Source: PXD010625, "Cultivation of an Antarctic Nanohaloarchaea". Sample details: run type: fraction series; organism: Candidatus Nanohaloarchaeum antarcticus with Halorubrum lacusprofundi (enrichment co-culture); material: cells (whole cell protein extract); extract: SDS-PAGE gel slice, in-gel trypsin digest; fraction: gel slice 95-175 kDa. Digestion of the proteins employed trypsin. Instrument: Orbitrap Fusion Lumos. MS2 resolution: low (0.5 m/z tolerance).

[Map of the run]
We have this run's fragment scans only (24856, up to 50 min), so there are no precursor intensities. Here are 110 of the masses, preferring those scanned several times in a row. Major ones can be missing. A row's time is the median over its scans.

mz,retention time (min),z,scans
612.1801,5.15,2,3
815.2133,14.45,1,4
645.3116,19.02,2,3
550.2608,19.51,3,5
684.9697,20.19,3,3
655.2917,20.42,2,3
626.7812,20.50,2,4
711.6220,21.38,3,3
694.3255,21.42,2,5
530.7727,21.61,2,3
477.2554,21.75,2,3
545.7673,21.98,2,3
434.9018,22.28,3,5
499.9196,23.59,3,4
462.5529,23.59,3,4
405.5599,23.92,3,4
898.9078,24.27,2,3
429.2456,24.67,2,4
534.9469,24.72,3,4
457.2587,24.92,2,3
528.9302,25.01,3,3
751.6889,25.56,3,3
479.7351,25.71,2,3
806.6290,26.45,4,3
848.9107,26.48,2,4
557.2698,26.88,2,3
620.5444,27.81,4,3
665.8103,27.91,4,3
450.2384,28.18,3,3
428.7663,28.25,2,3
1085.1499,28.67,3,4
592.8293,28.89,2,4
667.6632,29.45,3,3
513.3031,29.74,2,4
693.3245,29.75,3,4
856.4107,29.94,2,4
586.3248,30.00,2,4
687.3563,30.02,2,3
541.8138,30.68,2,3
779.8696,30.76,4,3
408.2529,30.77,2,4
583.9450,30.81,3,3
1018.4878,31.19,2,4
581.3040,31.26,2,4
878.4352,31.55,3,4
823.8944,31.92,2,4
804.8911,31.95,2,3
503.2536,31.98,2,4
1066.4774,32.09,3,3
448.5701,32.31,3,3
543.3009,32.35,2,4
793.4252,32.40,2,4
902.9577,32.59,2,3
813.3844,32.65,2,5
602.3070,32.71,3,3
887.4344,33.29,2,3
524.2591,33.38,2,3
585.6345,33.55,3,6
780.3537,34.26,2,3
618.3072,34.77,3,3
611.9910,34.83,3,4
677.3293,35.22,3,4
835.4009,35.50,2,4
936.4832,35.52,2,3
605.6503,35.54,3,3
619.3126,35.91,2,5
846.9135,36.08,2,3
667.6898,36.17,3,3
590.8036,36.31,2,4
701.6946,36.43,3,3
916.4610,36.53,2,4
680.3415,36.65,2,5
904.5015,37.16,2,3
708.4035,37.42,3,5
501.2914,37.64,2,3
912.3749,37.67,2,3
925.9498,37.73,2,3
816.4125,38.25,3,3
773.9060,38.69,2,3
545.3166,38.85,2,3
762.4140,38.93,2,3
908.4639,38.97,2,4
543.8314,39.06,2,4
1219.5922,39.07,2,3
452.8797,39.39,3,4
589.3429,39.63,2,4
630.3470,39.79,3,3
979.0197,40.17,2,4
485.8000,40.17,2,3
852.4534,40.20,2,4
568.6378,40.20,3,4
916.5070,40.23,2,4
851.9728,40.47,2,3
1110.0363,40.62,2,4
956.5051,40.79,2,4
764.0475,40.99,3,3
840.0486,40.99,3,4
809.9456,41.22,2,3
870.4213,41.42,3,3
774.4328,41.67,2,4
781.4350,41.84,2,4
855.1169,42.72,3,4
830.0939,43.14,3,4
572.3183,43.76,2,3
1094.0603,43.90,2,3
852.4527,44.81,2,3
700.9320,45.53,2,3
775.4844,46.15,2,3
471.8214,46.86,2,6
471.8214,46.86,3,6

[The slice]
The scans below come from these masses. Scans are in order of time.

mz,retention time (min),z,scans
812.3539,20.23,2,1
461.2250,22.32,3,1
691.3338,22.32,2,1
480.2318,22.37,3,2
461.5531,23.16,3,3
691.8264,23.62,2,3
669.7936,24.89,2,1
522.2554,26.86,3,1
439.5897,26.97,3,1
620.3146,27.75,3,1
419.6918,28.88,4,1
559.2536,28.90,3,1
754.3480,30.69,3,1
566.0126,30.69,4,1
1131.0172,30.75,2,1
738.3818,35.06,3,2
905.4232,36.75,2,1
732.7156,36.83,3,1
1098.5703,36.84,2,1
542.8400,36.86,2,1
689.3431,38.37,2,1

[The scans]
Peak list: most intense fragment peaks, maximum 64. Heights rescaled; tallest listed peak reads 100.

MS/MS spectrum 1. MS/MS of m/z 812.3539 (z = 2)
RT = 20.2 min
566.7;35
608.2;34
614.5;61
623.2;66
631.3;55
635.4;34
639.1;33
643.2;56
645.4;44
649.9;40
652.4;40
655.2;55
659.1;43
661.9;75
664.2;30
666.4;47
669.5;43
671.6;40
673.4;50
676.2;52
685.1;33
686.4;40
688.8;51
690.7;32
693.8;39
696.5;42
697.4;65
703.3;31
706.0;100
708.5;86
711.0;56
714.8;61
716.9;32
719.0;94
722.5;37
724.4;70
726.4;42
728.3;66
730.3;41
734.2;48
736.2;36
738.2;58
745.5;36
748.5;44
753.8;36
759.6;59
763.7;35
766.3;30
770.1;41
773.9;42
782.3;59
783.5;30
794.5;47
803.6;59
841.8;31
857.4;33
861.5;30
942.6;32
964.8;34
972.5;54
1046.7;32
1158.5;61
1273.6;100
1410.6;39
Fragment ions: none
Putative IDs: none found

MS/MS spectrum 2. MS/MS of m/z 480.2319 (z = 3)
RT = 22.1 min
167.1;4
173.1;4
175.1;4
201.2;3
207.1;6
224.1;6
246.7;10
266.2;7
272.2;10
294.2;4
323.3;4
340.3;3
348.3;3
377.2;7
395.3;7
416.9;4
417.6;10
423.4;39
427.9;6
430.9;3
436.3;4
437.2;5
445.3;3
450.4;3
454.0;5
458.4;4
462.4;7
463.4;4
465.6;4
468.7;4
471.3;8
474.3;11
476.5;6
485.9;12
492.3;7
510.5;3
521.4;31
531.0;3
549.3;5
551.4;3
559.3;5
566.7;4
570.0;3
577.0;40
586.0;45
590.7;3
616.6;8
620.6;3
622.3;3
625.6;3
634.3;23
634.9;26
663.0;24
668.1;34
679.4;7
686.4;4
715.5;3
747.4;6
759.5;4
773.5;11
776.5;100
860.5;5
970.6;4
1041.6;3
Fragment ions:
175.1,y1 +R
437.2,y3 +YV
551.4,y4 +N
622.3,y5 +A
679.4,y6 +G
340.3,y6 2+
776.5,y7 +P
970.6,y8 +H[Carbamidomethyl]
485.9,y8 2+
1041.6,y9 +A
521.4,y9 2+
586.0,y10 2+ +E
634.3,y11 2+ +P
423.4,y11 3+
663.0,y12 2+ +G
577.0,y10-H2O 2+
417.6,y11-H2O 3+ or y11-NH3 3+
474.3,parent-H2O 3+
Putative IDs:
1) NGPEAH[Carbamidomethyl]PGANYVR (prob. 75%)

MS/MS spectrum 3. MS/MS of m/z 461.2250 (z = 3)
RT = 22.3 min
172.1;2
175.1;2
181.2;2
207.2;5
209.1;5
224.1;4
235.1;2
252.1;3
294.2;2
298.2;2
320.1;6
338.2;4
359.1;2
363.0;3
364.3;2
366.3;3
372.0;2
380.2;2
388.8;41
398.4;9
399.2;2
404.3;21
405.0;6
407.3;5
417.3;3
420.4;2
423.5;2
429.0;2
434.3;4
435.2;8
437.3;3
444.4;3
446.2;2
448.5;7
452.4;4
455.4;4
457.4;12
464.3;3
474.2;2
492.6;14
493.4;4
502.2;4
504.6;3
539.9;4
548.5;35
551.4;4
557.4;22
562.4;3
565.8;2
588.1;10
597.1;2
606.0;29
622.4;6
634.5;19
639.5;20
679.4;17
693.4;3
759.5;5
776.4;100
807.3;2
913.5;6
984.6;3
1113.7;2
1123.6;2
Fragment ions:
437.3,y3 +YVR
551.4,y4 +N
622.4,y5 +A
679.4,y6 +G
776.4,y7 +P
388.8,y7 2+
913.5,y8 +H
457.4,y8 2+
984.6,y9 +A
492.6,y9 2+
557.4,y10 2+ +E
606.0,y11 2+ +P
404.3,y11 3+
634.5,y12 2+ +G
172.1,b2 +NG
759.5,y7-NH3
548.5,y10-H2O 2+
252.1,b3-NH3
464.3,b10-H2O 2+
398.4,y11-H2O 3+ or b4
Putative IDs:
1) NGPEAHPGANYVR (prob. 98%)

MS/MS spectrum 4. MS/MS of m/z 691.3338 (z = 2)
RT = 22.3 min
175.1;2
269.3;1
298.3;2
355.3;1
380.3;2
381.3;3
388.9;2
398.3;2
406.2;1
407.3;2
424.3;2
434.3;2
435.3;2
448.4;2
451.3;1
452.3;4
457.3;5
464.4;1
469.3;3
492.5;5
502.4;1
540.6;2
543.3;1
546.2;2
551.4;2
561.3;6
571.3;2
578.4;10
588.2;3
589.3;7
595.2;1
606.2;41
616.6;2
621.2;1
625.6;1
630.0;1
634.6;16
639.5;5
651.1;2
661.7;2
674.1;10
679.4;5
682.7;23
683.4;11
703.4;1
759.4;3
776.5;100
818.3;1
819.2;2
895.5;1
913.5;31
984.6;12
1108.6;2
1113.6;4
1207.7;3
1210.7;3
The same neutral mass as scan 3, at another charge and at about the same time. Recurring here: scan 3's y4, y6, y7, y8, y8 2+, y9 and y12 2+.
Fragment ions:
551.4,y4
679.4,y6 +GA
776.5,y7 +P
913.5,y8 +H
457.3,y8 2+
984.6,y9 +A
1113.6,y10 +E
1210.7,y11 +P
634.6,y12 2+ +G
469.3,b5
606.2,b6 +H
703.4,b7 +P
1207.7,b12
759.4,y7-NH3
381.3,b4-NH3
452.3,b5-NH3
588.2,b6-H2O
589.3,b6-NH3
578.4,a6
Putative IDs:
1) NGPEAHPGANYVR (prob. 99%)

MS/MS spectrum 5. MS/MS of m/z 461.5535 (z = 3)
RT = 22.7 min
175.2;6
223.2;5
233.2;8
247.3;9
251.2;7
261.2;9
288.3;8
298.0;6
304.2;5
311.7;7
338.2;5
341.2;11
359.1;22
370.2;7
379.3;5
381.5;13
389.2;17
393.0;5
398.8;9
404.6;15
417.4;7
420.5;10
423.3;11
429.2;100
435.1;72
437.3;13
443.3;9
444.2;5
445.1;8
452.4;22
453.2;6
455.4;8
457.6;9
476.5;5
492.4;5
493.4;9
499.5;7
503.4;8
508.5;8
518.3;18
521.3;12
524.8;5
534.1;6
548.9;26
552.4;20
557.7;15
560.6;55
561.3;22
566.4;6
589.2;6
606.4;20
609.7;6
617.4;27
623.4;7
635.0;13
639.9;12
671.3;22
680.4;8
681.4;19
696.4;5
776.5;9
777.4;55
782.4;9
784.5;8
Relative to scan 3, the neutral mass is about 0.99 Da heavier. Shared peaks include scan 3's y3, y7 2+ and y12 2+.
Fragment ions:
175.2,y1 +R
437.3,y3 +YV
552.4,y4 +N[Deamidated]
623.4,y5 +A
680.4,y6 +G
777.4,y7 +P
389.2,y7 2+
493.4,y9 2+ +AH
635.0,y12 2+ +GPE
251.2,b3-H2O
606.4,b6 or y11 2+
Putative IDs:
1) NGPEAHPGAN[Deamidated]YVR (prob. 99%)

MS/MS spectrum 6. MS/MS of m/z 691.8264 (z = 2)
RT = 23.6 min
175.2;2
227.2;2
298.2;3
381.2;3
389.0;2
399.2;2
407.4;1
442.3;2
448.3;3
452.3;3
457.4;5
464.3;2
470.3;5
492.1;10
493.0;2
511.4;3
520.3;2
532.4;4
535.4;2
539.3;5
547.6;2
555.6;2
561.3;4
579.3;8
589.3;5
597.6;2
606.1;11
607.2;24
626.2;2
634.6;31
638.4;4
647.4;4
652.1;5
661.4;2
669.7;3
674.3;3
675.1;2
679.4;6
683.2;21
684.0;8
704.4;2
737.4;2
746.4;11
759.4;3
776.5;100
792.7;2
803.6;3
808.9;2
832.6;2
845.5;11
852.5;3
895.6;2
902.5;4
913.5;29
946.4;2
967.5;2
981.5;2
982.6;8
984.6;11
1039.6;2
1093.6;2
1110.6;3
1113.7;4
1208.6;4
Relative to scan 3, this peptide measures about 0.99 Da heavier. Shared peaks include that scan's y6, y7, y8, y8 2+, y9, y11 2+ and y12 2+.
Fragment ions:
175.2,y1 +R
679.4,y6
776.5,y7 +P
913.5,y8 +H
457.4,y8 2+
984.6,y9 +A
1113.7,y10 +E
606.1,y11 2+ +P
634.6,y12 2+ +G
399.2,b4
470.3,b5 +A
607.2,b6 +H
704.4,b7 +P
1208.6,b12
759.4,y7-NH3
381.2,b4-H2O
452.3,b5-H2O
589.3,b6-H2O
442.3,a5
579.3,a6
683.2,parent-H2O 2+
Putative IDs:
1) N[Deamidated]GPEAHPGANYVR (prob. 98%)

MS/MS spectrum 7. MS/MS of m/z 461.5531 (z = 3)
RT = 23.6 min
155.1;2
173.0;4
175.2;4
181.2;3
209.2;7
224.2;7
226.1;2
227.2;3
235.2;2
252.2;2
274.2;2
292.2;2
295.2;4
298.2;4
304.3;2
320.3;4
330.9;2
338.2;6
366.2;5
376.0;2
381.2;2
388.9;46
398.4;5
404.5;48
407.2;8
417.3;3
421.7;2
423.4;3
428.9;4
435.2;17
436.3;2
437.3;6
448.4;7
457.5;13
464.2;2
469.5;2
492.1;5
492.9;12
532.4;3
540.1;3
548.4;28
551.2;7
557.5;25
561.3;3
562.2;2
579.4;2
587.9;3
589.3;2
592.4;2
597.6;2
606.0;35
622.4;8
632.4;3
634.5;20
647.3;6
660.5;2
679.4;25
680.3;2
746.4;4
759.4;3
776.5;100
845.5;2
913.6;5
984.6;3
The same neutral mass as scan 6, at another charge and at about the same time. The peaks in common include that scan's y1, y6, y7, y8, y8 2+, y9, y11 2+ and y12 2+.
Fragment ions:
175.2,y1 +R
437.3,y3 +YV
622.4,y5 +AN
679.4,y6 +G
776.5,y7 +P
388.9,y7 2+
913.6,y8 +H
457.5,y8 2+
984.6,y9 +A
492.9,y9 2+
557.5,y10 2+ +E
606.0,y11 2+ +P
404.5,y11 3+
634.5,y12 2+ +G
173.0,b2 +N[Deamidated]G
548.4,y10-H2O 2+
295.2,b6-H2O 2+
680.3,y6 M+1
Putative IDs:
1) N[Deamidated]GPEAHPGANYVR (prob. 95%)

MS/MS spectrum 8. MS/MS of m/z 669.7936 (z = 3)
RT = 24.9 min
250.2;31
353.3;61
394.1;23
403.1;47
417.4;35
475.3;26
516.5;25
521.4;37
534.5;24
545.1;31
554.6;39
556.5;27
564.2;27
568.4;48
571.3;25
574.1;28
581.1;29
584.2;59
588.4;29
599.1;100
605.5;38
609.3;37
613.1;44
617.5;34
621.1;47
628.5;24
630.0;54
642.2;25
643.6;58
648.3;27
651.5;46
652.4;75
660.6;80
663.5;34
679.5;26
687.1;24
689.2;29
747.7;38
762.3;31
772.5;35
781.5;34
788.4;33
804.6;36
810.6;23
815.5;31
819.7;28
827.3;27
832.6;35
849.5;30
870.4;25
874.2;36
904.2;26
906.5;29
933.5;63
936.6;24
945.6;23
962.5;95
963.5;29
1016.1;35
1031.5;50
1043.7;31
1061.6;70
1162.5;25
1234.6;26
Fragment ions: none
Putative IDs: no confident match

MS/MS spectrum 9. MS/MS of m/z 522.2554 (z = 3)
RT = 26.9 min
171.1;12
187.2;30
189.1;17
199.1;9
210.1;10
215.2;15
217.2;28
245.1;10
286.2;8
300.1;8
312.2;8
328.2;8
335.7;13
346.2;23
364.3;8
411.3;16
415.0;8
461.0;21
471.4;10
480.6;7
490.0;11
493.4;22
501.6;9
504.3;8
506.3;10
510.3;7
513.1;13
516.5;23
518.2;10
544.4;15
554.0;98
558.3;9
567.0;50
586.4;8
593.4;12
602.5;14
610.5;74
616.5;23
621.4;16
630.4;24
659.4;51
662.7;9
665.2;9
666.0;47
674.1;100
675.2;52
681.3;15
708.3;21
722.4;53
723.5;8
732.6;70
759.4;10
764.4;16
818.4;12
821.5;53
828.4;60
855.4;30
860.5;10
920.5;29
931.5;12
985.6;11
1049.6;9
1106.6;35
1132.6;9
Fragment ions:
364.3,y3 +C[Carbamidomethyl]GK
493.4,y4 +E
621.4,y5 +K
722.4,y6 +T
821.5,y7 +V
411.3,y7 2+
920.5,y8 +V
461.0,y8 2+
1049.6,y9 +E
1106.6,y10 +G
554.0,y10 2+
610.5,y11 2+ +L
732.6,y13 2+ +DE
217.2,b2 +TD
346.2,b3 +E
681.3,b12 2+
187.2,y2-NH3
666.0,y12-H2O 2+
199.1,b2-H2O
328.2,b3-H2O
189.1,a2
723.5,y6 M+1
Putative IDs:
1) TDELGEVVTKEC[Carbamidomethyl]GK (prob. 99%)

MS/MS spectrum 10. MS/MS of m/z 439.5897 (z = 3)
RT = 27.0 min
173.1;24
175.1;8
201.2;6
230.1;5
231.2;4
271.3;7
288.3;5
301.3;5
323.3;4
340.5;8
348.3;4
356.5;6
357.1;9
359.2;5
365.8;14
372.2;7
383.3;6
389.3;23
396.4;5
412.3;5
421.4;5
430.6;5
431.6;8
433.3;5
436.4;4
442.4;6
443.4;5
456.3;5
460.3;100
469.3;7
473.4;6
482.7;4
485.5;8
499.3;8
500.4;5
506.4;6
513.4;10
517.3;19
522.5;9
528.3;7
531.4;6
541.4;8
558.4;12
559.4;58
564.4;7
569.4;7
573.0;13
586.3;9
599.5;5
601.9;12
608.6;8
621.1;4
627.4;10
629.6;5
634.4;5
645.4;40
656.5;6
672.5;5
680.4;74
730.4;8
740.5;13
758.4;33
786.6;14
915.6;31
Fragment ions:
175.1,y1 +R
288.3,y2 +L
389.3,y3 +T
460.3,y4 +A
559.4,y5 +V
672.5,y6 +I
786.6,y7 +N
915.6,y8 +E
522.5,y9 2+ +K
573.0,y10 2+ +T
608.6,y11 2+ +A
173.1,b2 +TA
531.4,b5 +TKE
645.4,b6 +N
323.3,b6 2+
758.4,b7 +I
442.4,y4-H2O
541.4,y5-H2O
627.4,b6-H2O
740.5,b7-H2O
513.4,b5-H2O or y9-H2O 2+
Putative IDs:
1) TATKENIVATLR (prob. 99%)

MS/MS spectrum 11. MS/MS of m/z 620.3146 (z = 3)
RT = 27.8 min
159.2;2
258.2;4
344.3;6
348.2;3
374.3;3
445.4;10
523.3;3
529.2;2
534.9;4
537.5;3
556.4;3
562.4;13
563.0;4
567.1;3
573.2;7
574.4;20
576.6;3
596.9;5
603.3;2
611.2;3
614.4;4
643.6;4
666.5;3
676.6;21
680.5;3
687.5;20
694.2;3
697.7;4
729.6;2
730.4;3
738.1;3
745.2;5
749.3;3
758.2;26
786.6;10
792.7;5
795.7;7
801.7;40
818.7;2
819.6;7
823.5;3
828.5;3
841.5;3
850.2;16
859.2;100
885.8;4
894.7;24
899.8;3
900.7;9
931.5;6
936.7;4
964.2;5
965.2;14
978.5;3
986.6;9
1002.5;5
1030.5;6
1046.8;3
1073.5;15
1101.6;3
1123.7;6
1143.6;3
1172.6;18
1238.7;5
Fragment ions:
374.3,y3 +ARK
445.4,y4 +A
574.4,y5 +E
687.5,y6 +I
344.3,y6 2+
786.6,y7 +V
986.6,y9 +E[Methyl]G
1123.7,y10 +H
562.4,y10 2+
1238.7,y11 +D
676.6,y12 2+ +L
758.2,y13 2+ +Y
801.7,y14 2+ +S
859.2,y15 2+ +D
894.7,y16 2+ +A
258.2,b3 +AAD
1073.5,b10
537.5,b10 2+
1172.6,b11 +V
556.4,y5-H2O
850.2,y15-H2O 2+
603.3,b6-H2O
Putative IDs:
1) AADSYLDHE[Methyl]GVIEAARK (prob. 85%)

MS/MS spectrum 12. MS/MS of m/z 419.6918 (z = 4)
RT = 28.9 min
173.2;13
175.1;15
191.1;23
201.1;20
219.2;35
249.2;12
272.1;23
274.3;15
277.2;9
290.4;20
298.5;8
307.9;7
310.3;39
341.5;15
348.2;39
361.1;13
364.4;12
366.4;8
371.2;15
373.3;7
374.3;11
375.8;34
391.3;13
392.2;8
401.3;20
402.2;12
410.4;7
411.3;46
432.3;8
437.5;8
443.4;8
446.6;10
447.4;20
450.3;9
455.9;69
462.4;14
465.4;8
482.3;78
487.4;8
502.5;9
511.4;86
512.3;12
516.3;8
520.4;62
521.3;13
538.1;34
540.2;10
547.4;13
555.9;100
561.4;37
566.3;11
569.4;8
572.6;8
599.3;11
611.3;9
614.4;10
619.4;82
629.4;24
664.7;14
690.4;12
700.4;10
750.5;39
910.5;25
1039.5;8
Fragment ions:
175.1,y1 +R
274.3,y2 +V
411.3,y3 +H
482.3,y4 +A
619.4,y5 +H
310.3,y5 2+
750.5,y6 +M
375.8,y6 2+
910.5,y7 +C[Carbamidomethyl]
455.9,y7 2+
1039.5,y8 +E
520.4,y8 2+
555.9,y9 2+ +A
371.2,y9 3+
629.4,y10 2+ +F
219.2,b2 +FA
348.2,b3 +E
566.3,b5 +AF
465.4,y4-NH3
401.3,b4-H2O
191.1,a2
391.3,a4
Putative IDs:
1) FAEAFAEC[Carbamidomethyl]MHAHVR (prob. 99%)

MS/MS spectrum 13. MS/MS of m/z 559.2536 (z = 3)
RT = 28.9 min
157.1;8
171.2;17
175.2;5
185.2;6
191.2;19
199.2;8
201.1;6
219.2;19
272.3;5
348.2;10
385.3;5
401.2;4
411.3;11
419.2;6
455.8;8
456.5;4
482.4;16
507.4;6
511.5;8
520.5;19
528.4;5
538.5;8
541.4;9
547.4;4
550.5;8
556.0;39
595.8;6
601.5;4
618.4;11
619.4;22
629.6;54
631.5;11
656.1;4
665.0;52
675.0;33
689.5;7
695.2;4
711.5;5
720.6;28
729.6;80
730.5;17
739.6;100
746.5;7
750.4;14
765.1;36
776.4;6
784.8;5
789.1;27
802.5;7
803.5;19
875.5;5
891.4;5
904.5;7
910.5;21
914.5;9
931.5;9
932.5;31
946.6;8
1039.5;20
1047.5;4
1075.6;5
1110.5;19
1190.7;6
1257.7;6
The same neutral mass as scan 12, in a different charge state and at about the same time. Recurring here: that scan's y4, y5, y6, y7, y7 2+, y8, y9 2+ and y10 2+.
Fragment ions:
175.2,y1 +R
411.3,y3 +HV
482.4,y4 +A
619.4,y5 +H
750.4,y6 +M
910.5,y7 +C[Carbamidomethyl]
455.8,y7 2+
1039.5,y8 +E
1110.5,y9 +A
556.0,y9 2+
1257.7,y10 +F
629.6,y10 2+
665.0,y11 2+ +A
729.6,y12 2+ +E
765.1,y13 2+ +A
219.2,b2 +FA
348.2,b3 +E
419.2,b4 +A
157.1,y1-H2O
511.5,y8-H2O 2+
720.6,y12-H2O 2+
201.1,b2-H2O
401.2,b4-H2O
191.2,a2
520.5,y8 2+ or b9-H2O 2+
Putative IDs:
1) FAEAFAEC[Carbamidomethyl]MHAHVR (prob. 99%)

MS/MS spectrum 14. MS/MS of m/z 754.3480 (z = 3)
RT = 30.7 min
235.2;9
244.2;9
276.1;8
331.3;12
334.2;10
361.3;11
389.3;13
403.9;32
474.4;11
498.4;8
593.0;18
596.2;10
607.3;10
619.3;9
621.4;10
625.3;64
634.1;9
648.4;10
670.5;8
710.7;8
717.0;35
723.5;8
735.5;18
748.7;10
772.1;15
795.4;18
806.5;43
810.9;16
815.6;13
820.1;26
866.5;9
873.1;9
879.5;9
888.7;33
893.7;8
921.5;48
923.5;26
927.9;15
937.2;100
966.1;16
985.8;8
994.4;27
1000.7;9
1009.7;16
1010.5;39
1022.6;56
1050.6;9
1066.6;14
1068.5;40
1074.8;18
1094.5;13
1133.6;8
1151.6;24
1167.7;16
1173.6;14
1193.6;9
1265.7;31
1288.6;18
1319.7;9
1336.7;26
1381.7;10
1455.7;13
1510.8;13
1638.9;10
Fragment ions:
244.2,y2 +PK
331.3,y3 +S
806.5,y7
403.9,y7 2+
921.5,y8 +D
1068.5,y9 +F
1167.7,y10 +V
634.1,y11 2+ +V
1381.7,y12 +D
1510.8,y13 +E
1638.9,y14 +Q
820.1,y14 2+
888.7,y15 2+ +H
593.0,y15 3+
937.2,y16 2+ +P
625.3,y16 3+
994.4,y17 2+ +D
1074.8,y18 2+ +C[Carbamidomethyl]
717.0,y18 3+
389.3,b3 +IC[Carbamidomethyl]D
1094.5,b9
1193.6,b10 +V
1455.7,b12 +FD
966.1,b16 2+
1009.7,b17 2+ +S
810.9,y14-H2O 2+
985.8,y17-H2O 2+
1000.7,b17-H2O 2+
361.3,a3
723.5,a6
748.7,parent-H2O 3+
Putative IDs:
1) IC[Carbamidomethyl]DPHQEDVVFDFRGDSPK (prob. 99%)

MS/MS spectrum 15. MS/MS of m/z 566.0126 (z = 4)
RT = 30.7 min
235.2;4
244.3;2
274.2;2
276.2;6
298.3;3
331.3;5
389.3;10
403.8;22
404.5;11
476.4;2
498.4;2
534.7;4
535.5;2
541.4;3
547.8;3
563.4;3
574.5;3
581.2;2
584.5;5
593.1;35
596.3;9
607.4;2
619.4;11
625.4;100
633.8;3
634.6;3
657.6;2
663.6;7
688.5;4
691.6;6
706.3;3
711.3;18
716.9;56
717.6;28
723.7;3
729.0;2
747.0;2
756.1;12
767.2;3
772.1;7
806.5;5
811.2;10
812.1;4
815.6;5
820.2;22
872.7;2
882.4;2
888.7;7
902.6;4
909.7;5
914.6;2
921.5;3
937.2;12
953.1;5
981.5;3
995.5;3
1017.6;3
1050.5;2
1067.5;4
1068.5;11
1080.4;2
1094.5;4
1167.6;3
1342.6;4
The same neutral mass as scan 14, in a different charge state and at about the same time. Shared peaks include scan 14's y10, y11 2+, y14 2+, y15 2+, y15 3+, y16 2+, y16 3+ and y18 3+.
Fragment ions:
244.3,y2 +PK
331.3,y3 +S
806.5,y7
403.8,y7 2+
921.5,y8 +D
1068.5,y9 +F
1167.6,y10 +V
584.5,y10 2+
633.8,y11 2+ +V
691.6,y12 2+ +D
756.1,y13 2+ +E
820.2,y14 2+ +Q
888.7,y15 2+ +H
593.1,y15 3+
937.2,y16 2+ +P
625.4,y16 3+
716.9,y18 3+ +C[Carbamidomethyl]D
274.2,b2 +IC[Carbamidomethyl]
389.3,b3 +D
995.5,b8
1094.5,b9 +V
547.8,b9 2+
811.2,y14-H2O 2+
619.4,y16-H2O 3+ or y16-NH3 3+
Putative IDs:
1) IC[Carbamidomethyl]DPHQEDVVFDFRGDSPK (prob. 99%)

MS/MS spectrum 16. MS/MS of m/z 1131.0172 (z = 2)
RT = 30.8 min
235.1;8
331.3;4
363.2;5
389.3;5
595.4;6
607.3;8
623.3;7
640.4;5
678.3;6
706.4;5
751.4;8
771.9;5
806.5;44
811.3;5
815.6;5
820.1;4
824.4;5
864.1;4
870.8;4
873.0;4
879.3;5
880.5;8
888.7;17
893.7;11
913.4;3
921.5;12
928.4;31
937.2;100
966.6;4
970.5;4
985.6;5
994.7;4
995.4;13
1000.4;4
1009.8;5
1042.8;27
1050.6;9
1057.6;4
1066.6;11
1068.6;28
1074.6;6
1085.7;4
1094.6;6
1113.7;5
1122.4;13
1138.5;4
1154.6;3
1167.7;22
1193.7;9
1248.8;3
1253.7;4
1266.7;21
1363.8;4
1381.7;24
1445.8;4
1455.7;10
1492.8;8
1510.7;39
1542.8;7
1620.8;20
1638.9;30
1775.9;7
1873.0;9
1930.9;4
Same neutral mass as scan 15, at another charge and at about the same time. Recurring here: scan 15's y3, y7, y8, y9, y10, y14 2+, y15 2+ and y16 2+.
Fragment ions:
331.3,y3 +SPK
806.5,y7
921.5,y8 +D
1068.6,y9 +F
1167.7,y10 +V
1266.7,y11 +V
1381.7,y12 +D
1510.7,y13 +E
1638.9,y14 +Q
820.1,y14 2+
1775.9,y15 +H
888.7,y15 2+
1873.0,y16 +P
937.2,y16 2+
994.7,y17 2+ +D
1074.6,y18 2+ +C[Carbamidomethyl]
389.3,b3 +IC[Carbamidomethyl]D
623.3,b5 +PH
751.4,b6 +Q
880.5,b7 +E
995.4,b8 +D
1094.6,b9 +V
1193.7,b10 +V
1455.7,b12 +FD
1930.9,b16
1050.6,y9-H2O
1248.8,y11-H2O
1363.8,y12-H2O
1492.8,y13-H2O
1620.8,y14-H2O
985.6,y17-H2O 2+
595.4,a5
Putative IDs:
1) IC[Carbamidomethyl]DPHQEDVVFDFRGDSPK (prob. 99%)

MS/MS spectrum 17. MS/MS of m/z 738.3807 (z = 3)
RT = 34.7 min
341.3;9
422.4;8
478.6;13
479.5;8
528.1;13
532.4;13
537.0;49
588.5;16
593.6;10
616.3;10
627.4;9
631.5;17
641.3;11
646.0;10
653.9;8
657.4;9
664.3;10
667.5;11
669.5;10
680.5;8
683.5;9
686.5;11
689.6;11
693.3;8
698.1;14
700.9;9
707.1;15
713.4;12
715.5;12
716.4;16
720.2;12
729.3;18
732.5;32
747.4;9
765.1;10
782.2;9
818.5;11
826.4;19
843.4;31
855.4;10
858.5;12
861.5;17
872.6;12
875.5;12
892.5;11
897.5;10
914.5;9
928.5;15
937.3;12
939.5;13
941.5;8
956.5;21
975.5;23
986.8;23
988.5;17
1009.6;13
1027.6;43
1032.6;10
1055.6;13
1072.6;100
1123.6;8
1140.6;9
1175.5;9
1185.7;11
Fragment ions:
532.4,y5
631.5,y6 +V
732.5,y7 +T
861.5,y8 +E
975.5,y9 +N
1072.6,y10 +P
537.0,y10 2+
1185.7,y11 +L
593.6,y11 2+
843.4,b9
956.5,b10 +L
1027.6,b11 +A
1140.6,b12 +L
715.5,y7-NH3
1055.6,y10-NH3
1009.6,b11-H2O
928.5,a10
Putative IDs:
1) GGGPM[Oxidation]NEALLALPNETVTGQVK with an M+1 precursor (prob. 90%)

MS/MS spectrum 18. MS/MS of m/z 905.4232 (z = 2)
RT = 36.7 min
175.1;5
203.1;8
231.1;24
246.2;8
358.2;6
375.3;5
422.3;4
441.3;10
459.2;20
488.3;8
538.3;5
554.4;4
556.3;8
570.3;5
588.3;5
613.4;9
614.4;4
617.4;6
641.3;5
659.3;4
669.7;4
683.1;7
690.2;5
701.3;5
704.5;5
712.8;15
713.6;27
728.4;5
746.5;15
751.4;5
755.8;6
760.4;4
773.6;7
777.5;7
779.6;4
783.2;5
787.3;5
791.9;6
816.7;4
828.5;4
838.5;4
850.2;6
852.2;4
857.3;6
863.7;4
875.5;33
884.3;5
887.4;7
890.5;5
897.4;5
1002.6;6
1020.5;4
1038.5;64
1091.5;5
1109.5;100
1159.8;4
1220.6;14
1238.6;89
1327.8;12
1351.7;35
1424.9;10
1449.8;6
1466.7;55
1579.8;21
Fragment ions:
175.1,y1 +R
246.2,y2 +A
375.3,y3 +E
488.3,y4 +L
617.4,y5 +E
746.5,y6 +E
875.5,y7 +E
1038.5,y8 +Y
1109.5,y9 +A
1238.6,y10 +E
1351.7,y11 +L
1466.7,y12 +D
1579.8,y13 +I
231.1,b2 +TE
459.2,b4 +ID
701.3,b6 +LE
358.2,y3-NH3
728.4,y6-H2O
1020.5,y8-H2O
1091.5,y9-H2O
1220.6,y10-H2O
1449.8,y12-NH3
441.3,b4-H2O
554.4,b5-H2O
203.1,a2
Putative IDs:
1) TEIDLEAYEEELEAR (prob. 99%)

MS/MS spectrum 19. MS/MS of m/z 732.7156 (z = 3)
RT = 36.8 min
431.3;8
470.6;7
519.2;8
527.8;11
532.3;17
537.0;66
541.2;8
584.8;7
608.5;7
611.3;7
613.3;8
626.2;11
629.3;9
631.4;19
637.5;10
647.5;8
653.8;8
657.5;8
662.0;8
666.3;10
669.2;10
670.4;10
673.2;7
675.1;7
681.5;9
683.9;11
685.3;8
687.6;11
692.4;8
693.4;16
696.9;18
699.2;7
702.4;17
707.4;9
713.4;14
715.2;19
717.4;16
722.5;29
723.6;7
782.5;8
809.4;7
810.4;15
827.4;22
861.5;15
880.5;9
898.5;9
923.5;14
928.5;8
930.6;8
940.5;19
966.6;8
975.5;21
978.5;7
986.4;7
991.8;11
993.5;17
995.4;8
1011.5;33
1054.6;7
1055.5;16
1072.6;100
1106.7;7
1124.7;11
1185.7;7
Fragment ions:
431.3,y4
532.3,y5 +T
631.4,y6 +V
861.5,y8 +ET
975.5,y9 +N
1072.6,y10 +P
537.0,y10 2+
1185.7,y11 +L
685.3,y13 2+ +LA
827.4,b9
940.5,b10 +L
1011.5,b11 +A
1124.7,b12 +L
611.3,b13 2+ +P
613.3,y6-H2O
1054.6,y10-H2O
1055.5,y10-NH3
626.2,b7-NH3
809.4,b9-H2O
810.4,b9-NH3
923.5,b10-NH3
993.5,b11-H2O
Putative IDs:
1) GGGPMNEALLALPNETVTGQVK (prob. 90%)

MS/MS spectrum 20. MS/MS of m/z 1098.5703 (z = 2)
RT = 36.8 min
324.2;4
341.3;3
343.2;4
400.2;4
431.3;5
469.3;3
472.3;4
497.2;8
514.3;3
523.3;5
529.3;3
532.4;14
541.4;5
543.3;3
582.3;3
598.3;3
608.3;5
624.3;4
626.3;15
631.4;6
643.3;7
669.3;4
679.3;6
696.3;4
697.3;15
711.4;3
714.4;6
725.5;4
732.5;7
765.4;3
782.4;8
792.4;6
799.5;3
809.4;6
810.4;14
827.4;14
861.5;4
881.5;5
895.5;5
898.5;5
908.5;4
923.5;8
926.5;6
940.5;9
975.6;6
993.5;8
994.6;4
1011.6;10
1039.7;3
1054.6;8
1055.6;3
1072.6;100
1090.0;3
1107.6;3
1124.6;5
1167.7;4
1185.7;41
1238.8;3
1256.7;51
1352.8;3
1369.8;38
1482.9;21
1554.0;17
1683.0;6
The same neutral mass as scan 19, in a different charge state and at about the same time. Shared peaks include that scan's b12, y4, y5, y6, y8, y9, y10 and y11.
Fragment ions:
431.3,y4
532.4,y5 +T
631.4,y6 +V
732.5,y7 +T
861.5,y8 +E
975.6,y9 +N
1072.6,y10 +P
1185.7,y11 +L
1256.7,y12 +A
1369.8,y13 +L
1482.9,y14 +L
1554.0,y15 +A
1683.0,y16 +E
400.2,b5
514.3,b6 +N
643.3,b7 +E
714.4,b8 +A
827.4,b9 +L
940.5,b10 +L
1011.6,b11 +A
1124.6,b12 +L
1054.6,y10-H2O
1167.7,y11-H2O
1238.8,y12-H2O
1352.8,y13-NH3
497.2,b6-NH3
626.3,b7-NH3
696.3,b8-H2O
697.3,b8-NH3
809.4,b9-H2O
810.4,b9-NH3
923.5,b10-NH3
993.5,b11-H2O
1107.6,b12-NH3
799.5,a9
Putative IDs:
1) GGGPMNEALLALPNETVTGQVK (prob. 99%)

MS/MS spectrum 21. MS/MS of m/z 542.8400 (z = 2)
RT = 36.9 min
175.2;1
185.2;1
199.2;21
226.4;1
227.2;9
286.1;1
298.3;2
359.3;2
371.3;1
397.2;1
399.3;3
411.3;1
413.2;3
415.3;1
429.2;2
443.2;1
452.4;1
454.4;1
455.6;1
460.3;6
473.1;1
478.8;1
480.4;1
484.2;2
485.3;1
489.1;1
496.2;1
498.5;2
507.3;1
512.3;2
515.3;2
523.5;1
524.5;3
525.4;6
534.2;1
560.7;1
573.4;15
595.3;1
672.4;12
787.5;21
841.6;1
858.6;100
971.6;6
Fragment ions:
460.3,y4
573.4,y5 +L
672.4,y6 +V
787.5,y7 +D
858.6,y8 +A
971.6,y9 +I
227.2,b2 +LI
298.3,b3 +A
413.2,b4 +D
512.3,b5 +V
199.2,a2
Putative IDs:
1) LIADVLTLAR (prob. 99%)

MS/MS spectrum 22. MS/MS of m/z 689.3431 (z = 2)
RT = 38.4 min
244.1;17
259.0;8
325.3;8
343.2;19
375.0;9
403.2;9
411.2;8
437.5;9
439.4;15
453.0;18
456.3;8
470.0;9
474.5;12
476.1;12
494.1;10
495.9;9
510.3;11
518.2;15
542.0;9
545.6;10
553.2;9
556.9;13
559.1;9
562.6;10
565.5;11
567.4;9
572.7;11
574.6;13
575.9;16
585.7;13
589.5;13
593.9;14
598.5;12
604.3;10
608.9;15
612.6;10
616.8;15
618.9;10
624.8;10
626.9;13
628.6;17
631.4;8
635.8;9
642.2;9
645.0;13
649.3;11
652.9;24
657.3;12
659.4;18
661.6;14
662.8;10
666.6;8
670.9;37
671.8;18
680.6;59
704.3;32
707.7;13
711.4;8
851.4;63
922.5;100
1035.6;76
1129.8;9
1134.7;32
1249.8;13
Fragment ions:
403.2,y3 +EVR
518.2,y4 +D
704.3,y5 +W
851.4,y6 +F
922.5,y7 +A
1035.6,y8 +I
1134.7,y9 +V
1249.8,y10 +D
244.1,b2 +QD
343.2,b3 +V
456.3,b4 +I
325.3,b3-H2O
510.3,b5-NH3
657.3,b6-NH3
680.6,parent-H2O 2+
Putative IDs:
1) QDVIAFWDEVR (prob. 99%)

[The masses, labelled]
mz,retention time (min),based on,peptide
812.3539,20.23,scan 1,no label
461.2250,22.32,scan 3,NGPEAHPGANYVR
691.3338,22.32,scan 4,NGPEAHPGANYVR
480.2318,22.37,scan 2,NGPEAH[Carbamidomethyl]PGANYVR (uncertain)
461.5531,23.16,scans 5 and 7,NGPEAHPGAN[Deamidated]YVR
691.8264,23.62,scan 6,N[Deamidated]GPEAHPGANYVR
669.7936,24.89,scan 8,no label
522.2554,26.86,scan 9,TDELGEVVTKEC[Carbamidomethyl]GK
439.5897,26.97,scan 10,TATKENIVATLR
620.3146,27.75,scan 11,AADSYLDHE[Methyl]GVIEAARK
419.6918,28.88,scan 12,FAEAFAEC[Carbamidomethyl]MHAHVR
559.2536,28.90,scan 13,FAEAFAEC[Carbamidomethyl]MHAHVR
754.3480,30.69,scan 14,IC[Carbamidomethyl]DPHQEDVVFDFRGDSPK
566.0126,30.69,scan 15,IC[Carbamidomethyl]DPHQEDVVFDFRGDSPK
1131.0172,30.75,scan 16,IC[Carbamidomethyl]DPHQEDVVFDFRGDSPK
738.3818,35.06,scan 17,GGGPM[Oxidation]NEALLALPNETVTGQVK with an M+1 precursor
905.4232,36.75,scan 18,TEIDLEAYEEELEAR
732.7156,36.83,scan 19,GGGPMNEALLALPNETVTGQVK
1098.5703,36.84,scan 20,GGGPMNEALLALPNETVTGQVK
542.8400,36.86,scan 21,LIADVLTLAR
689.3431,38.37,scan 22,QDVIAFWDEVR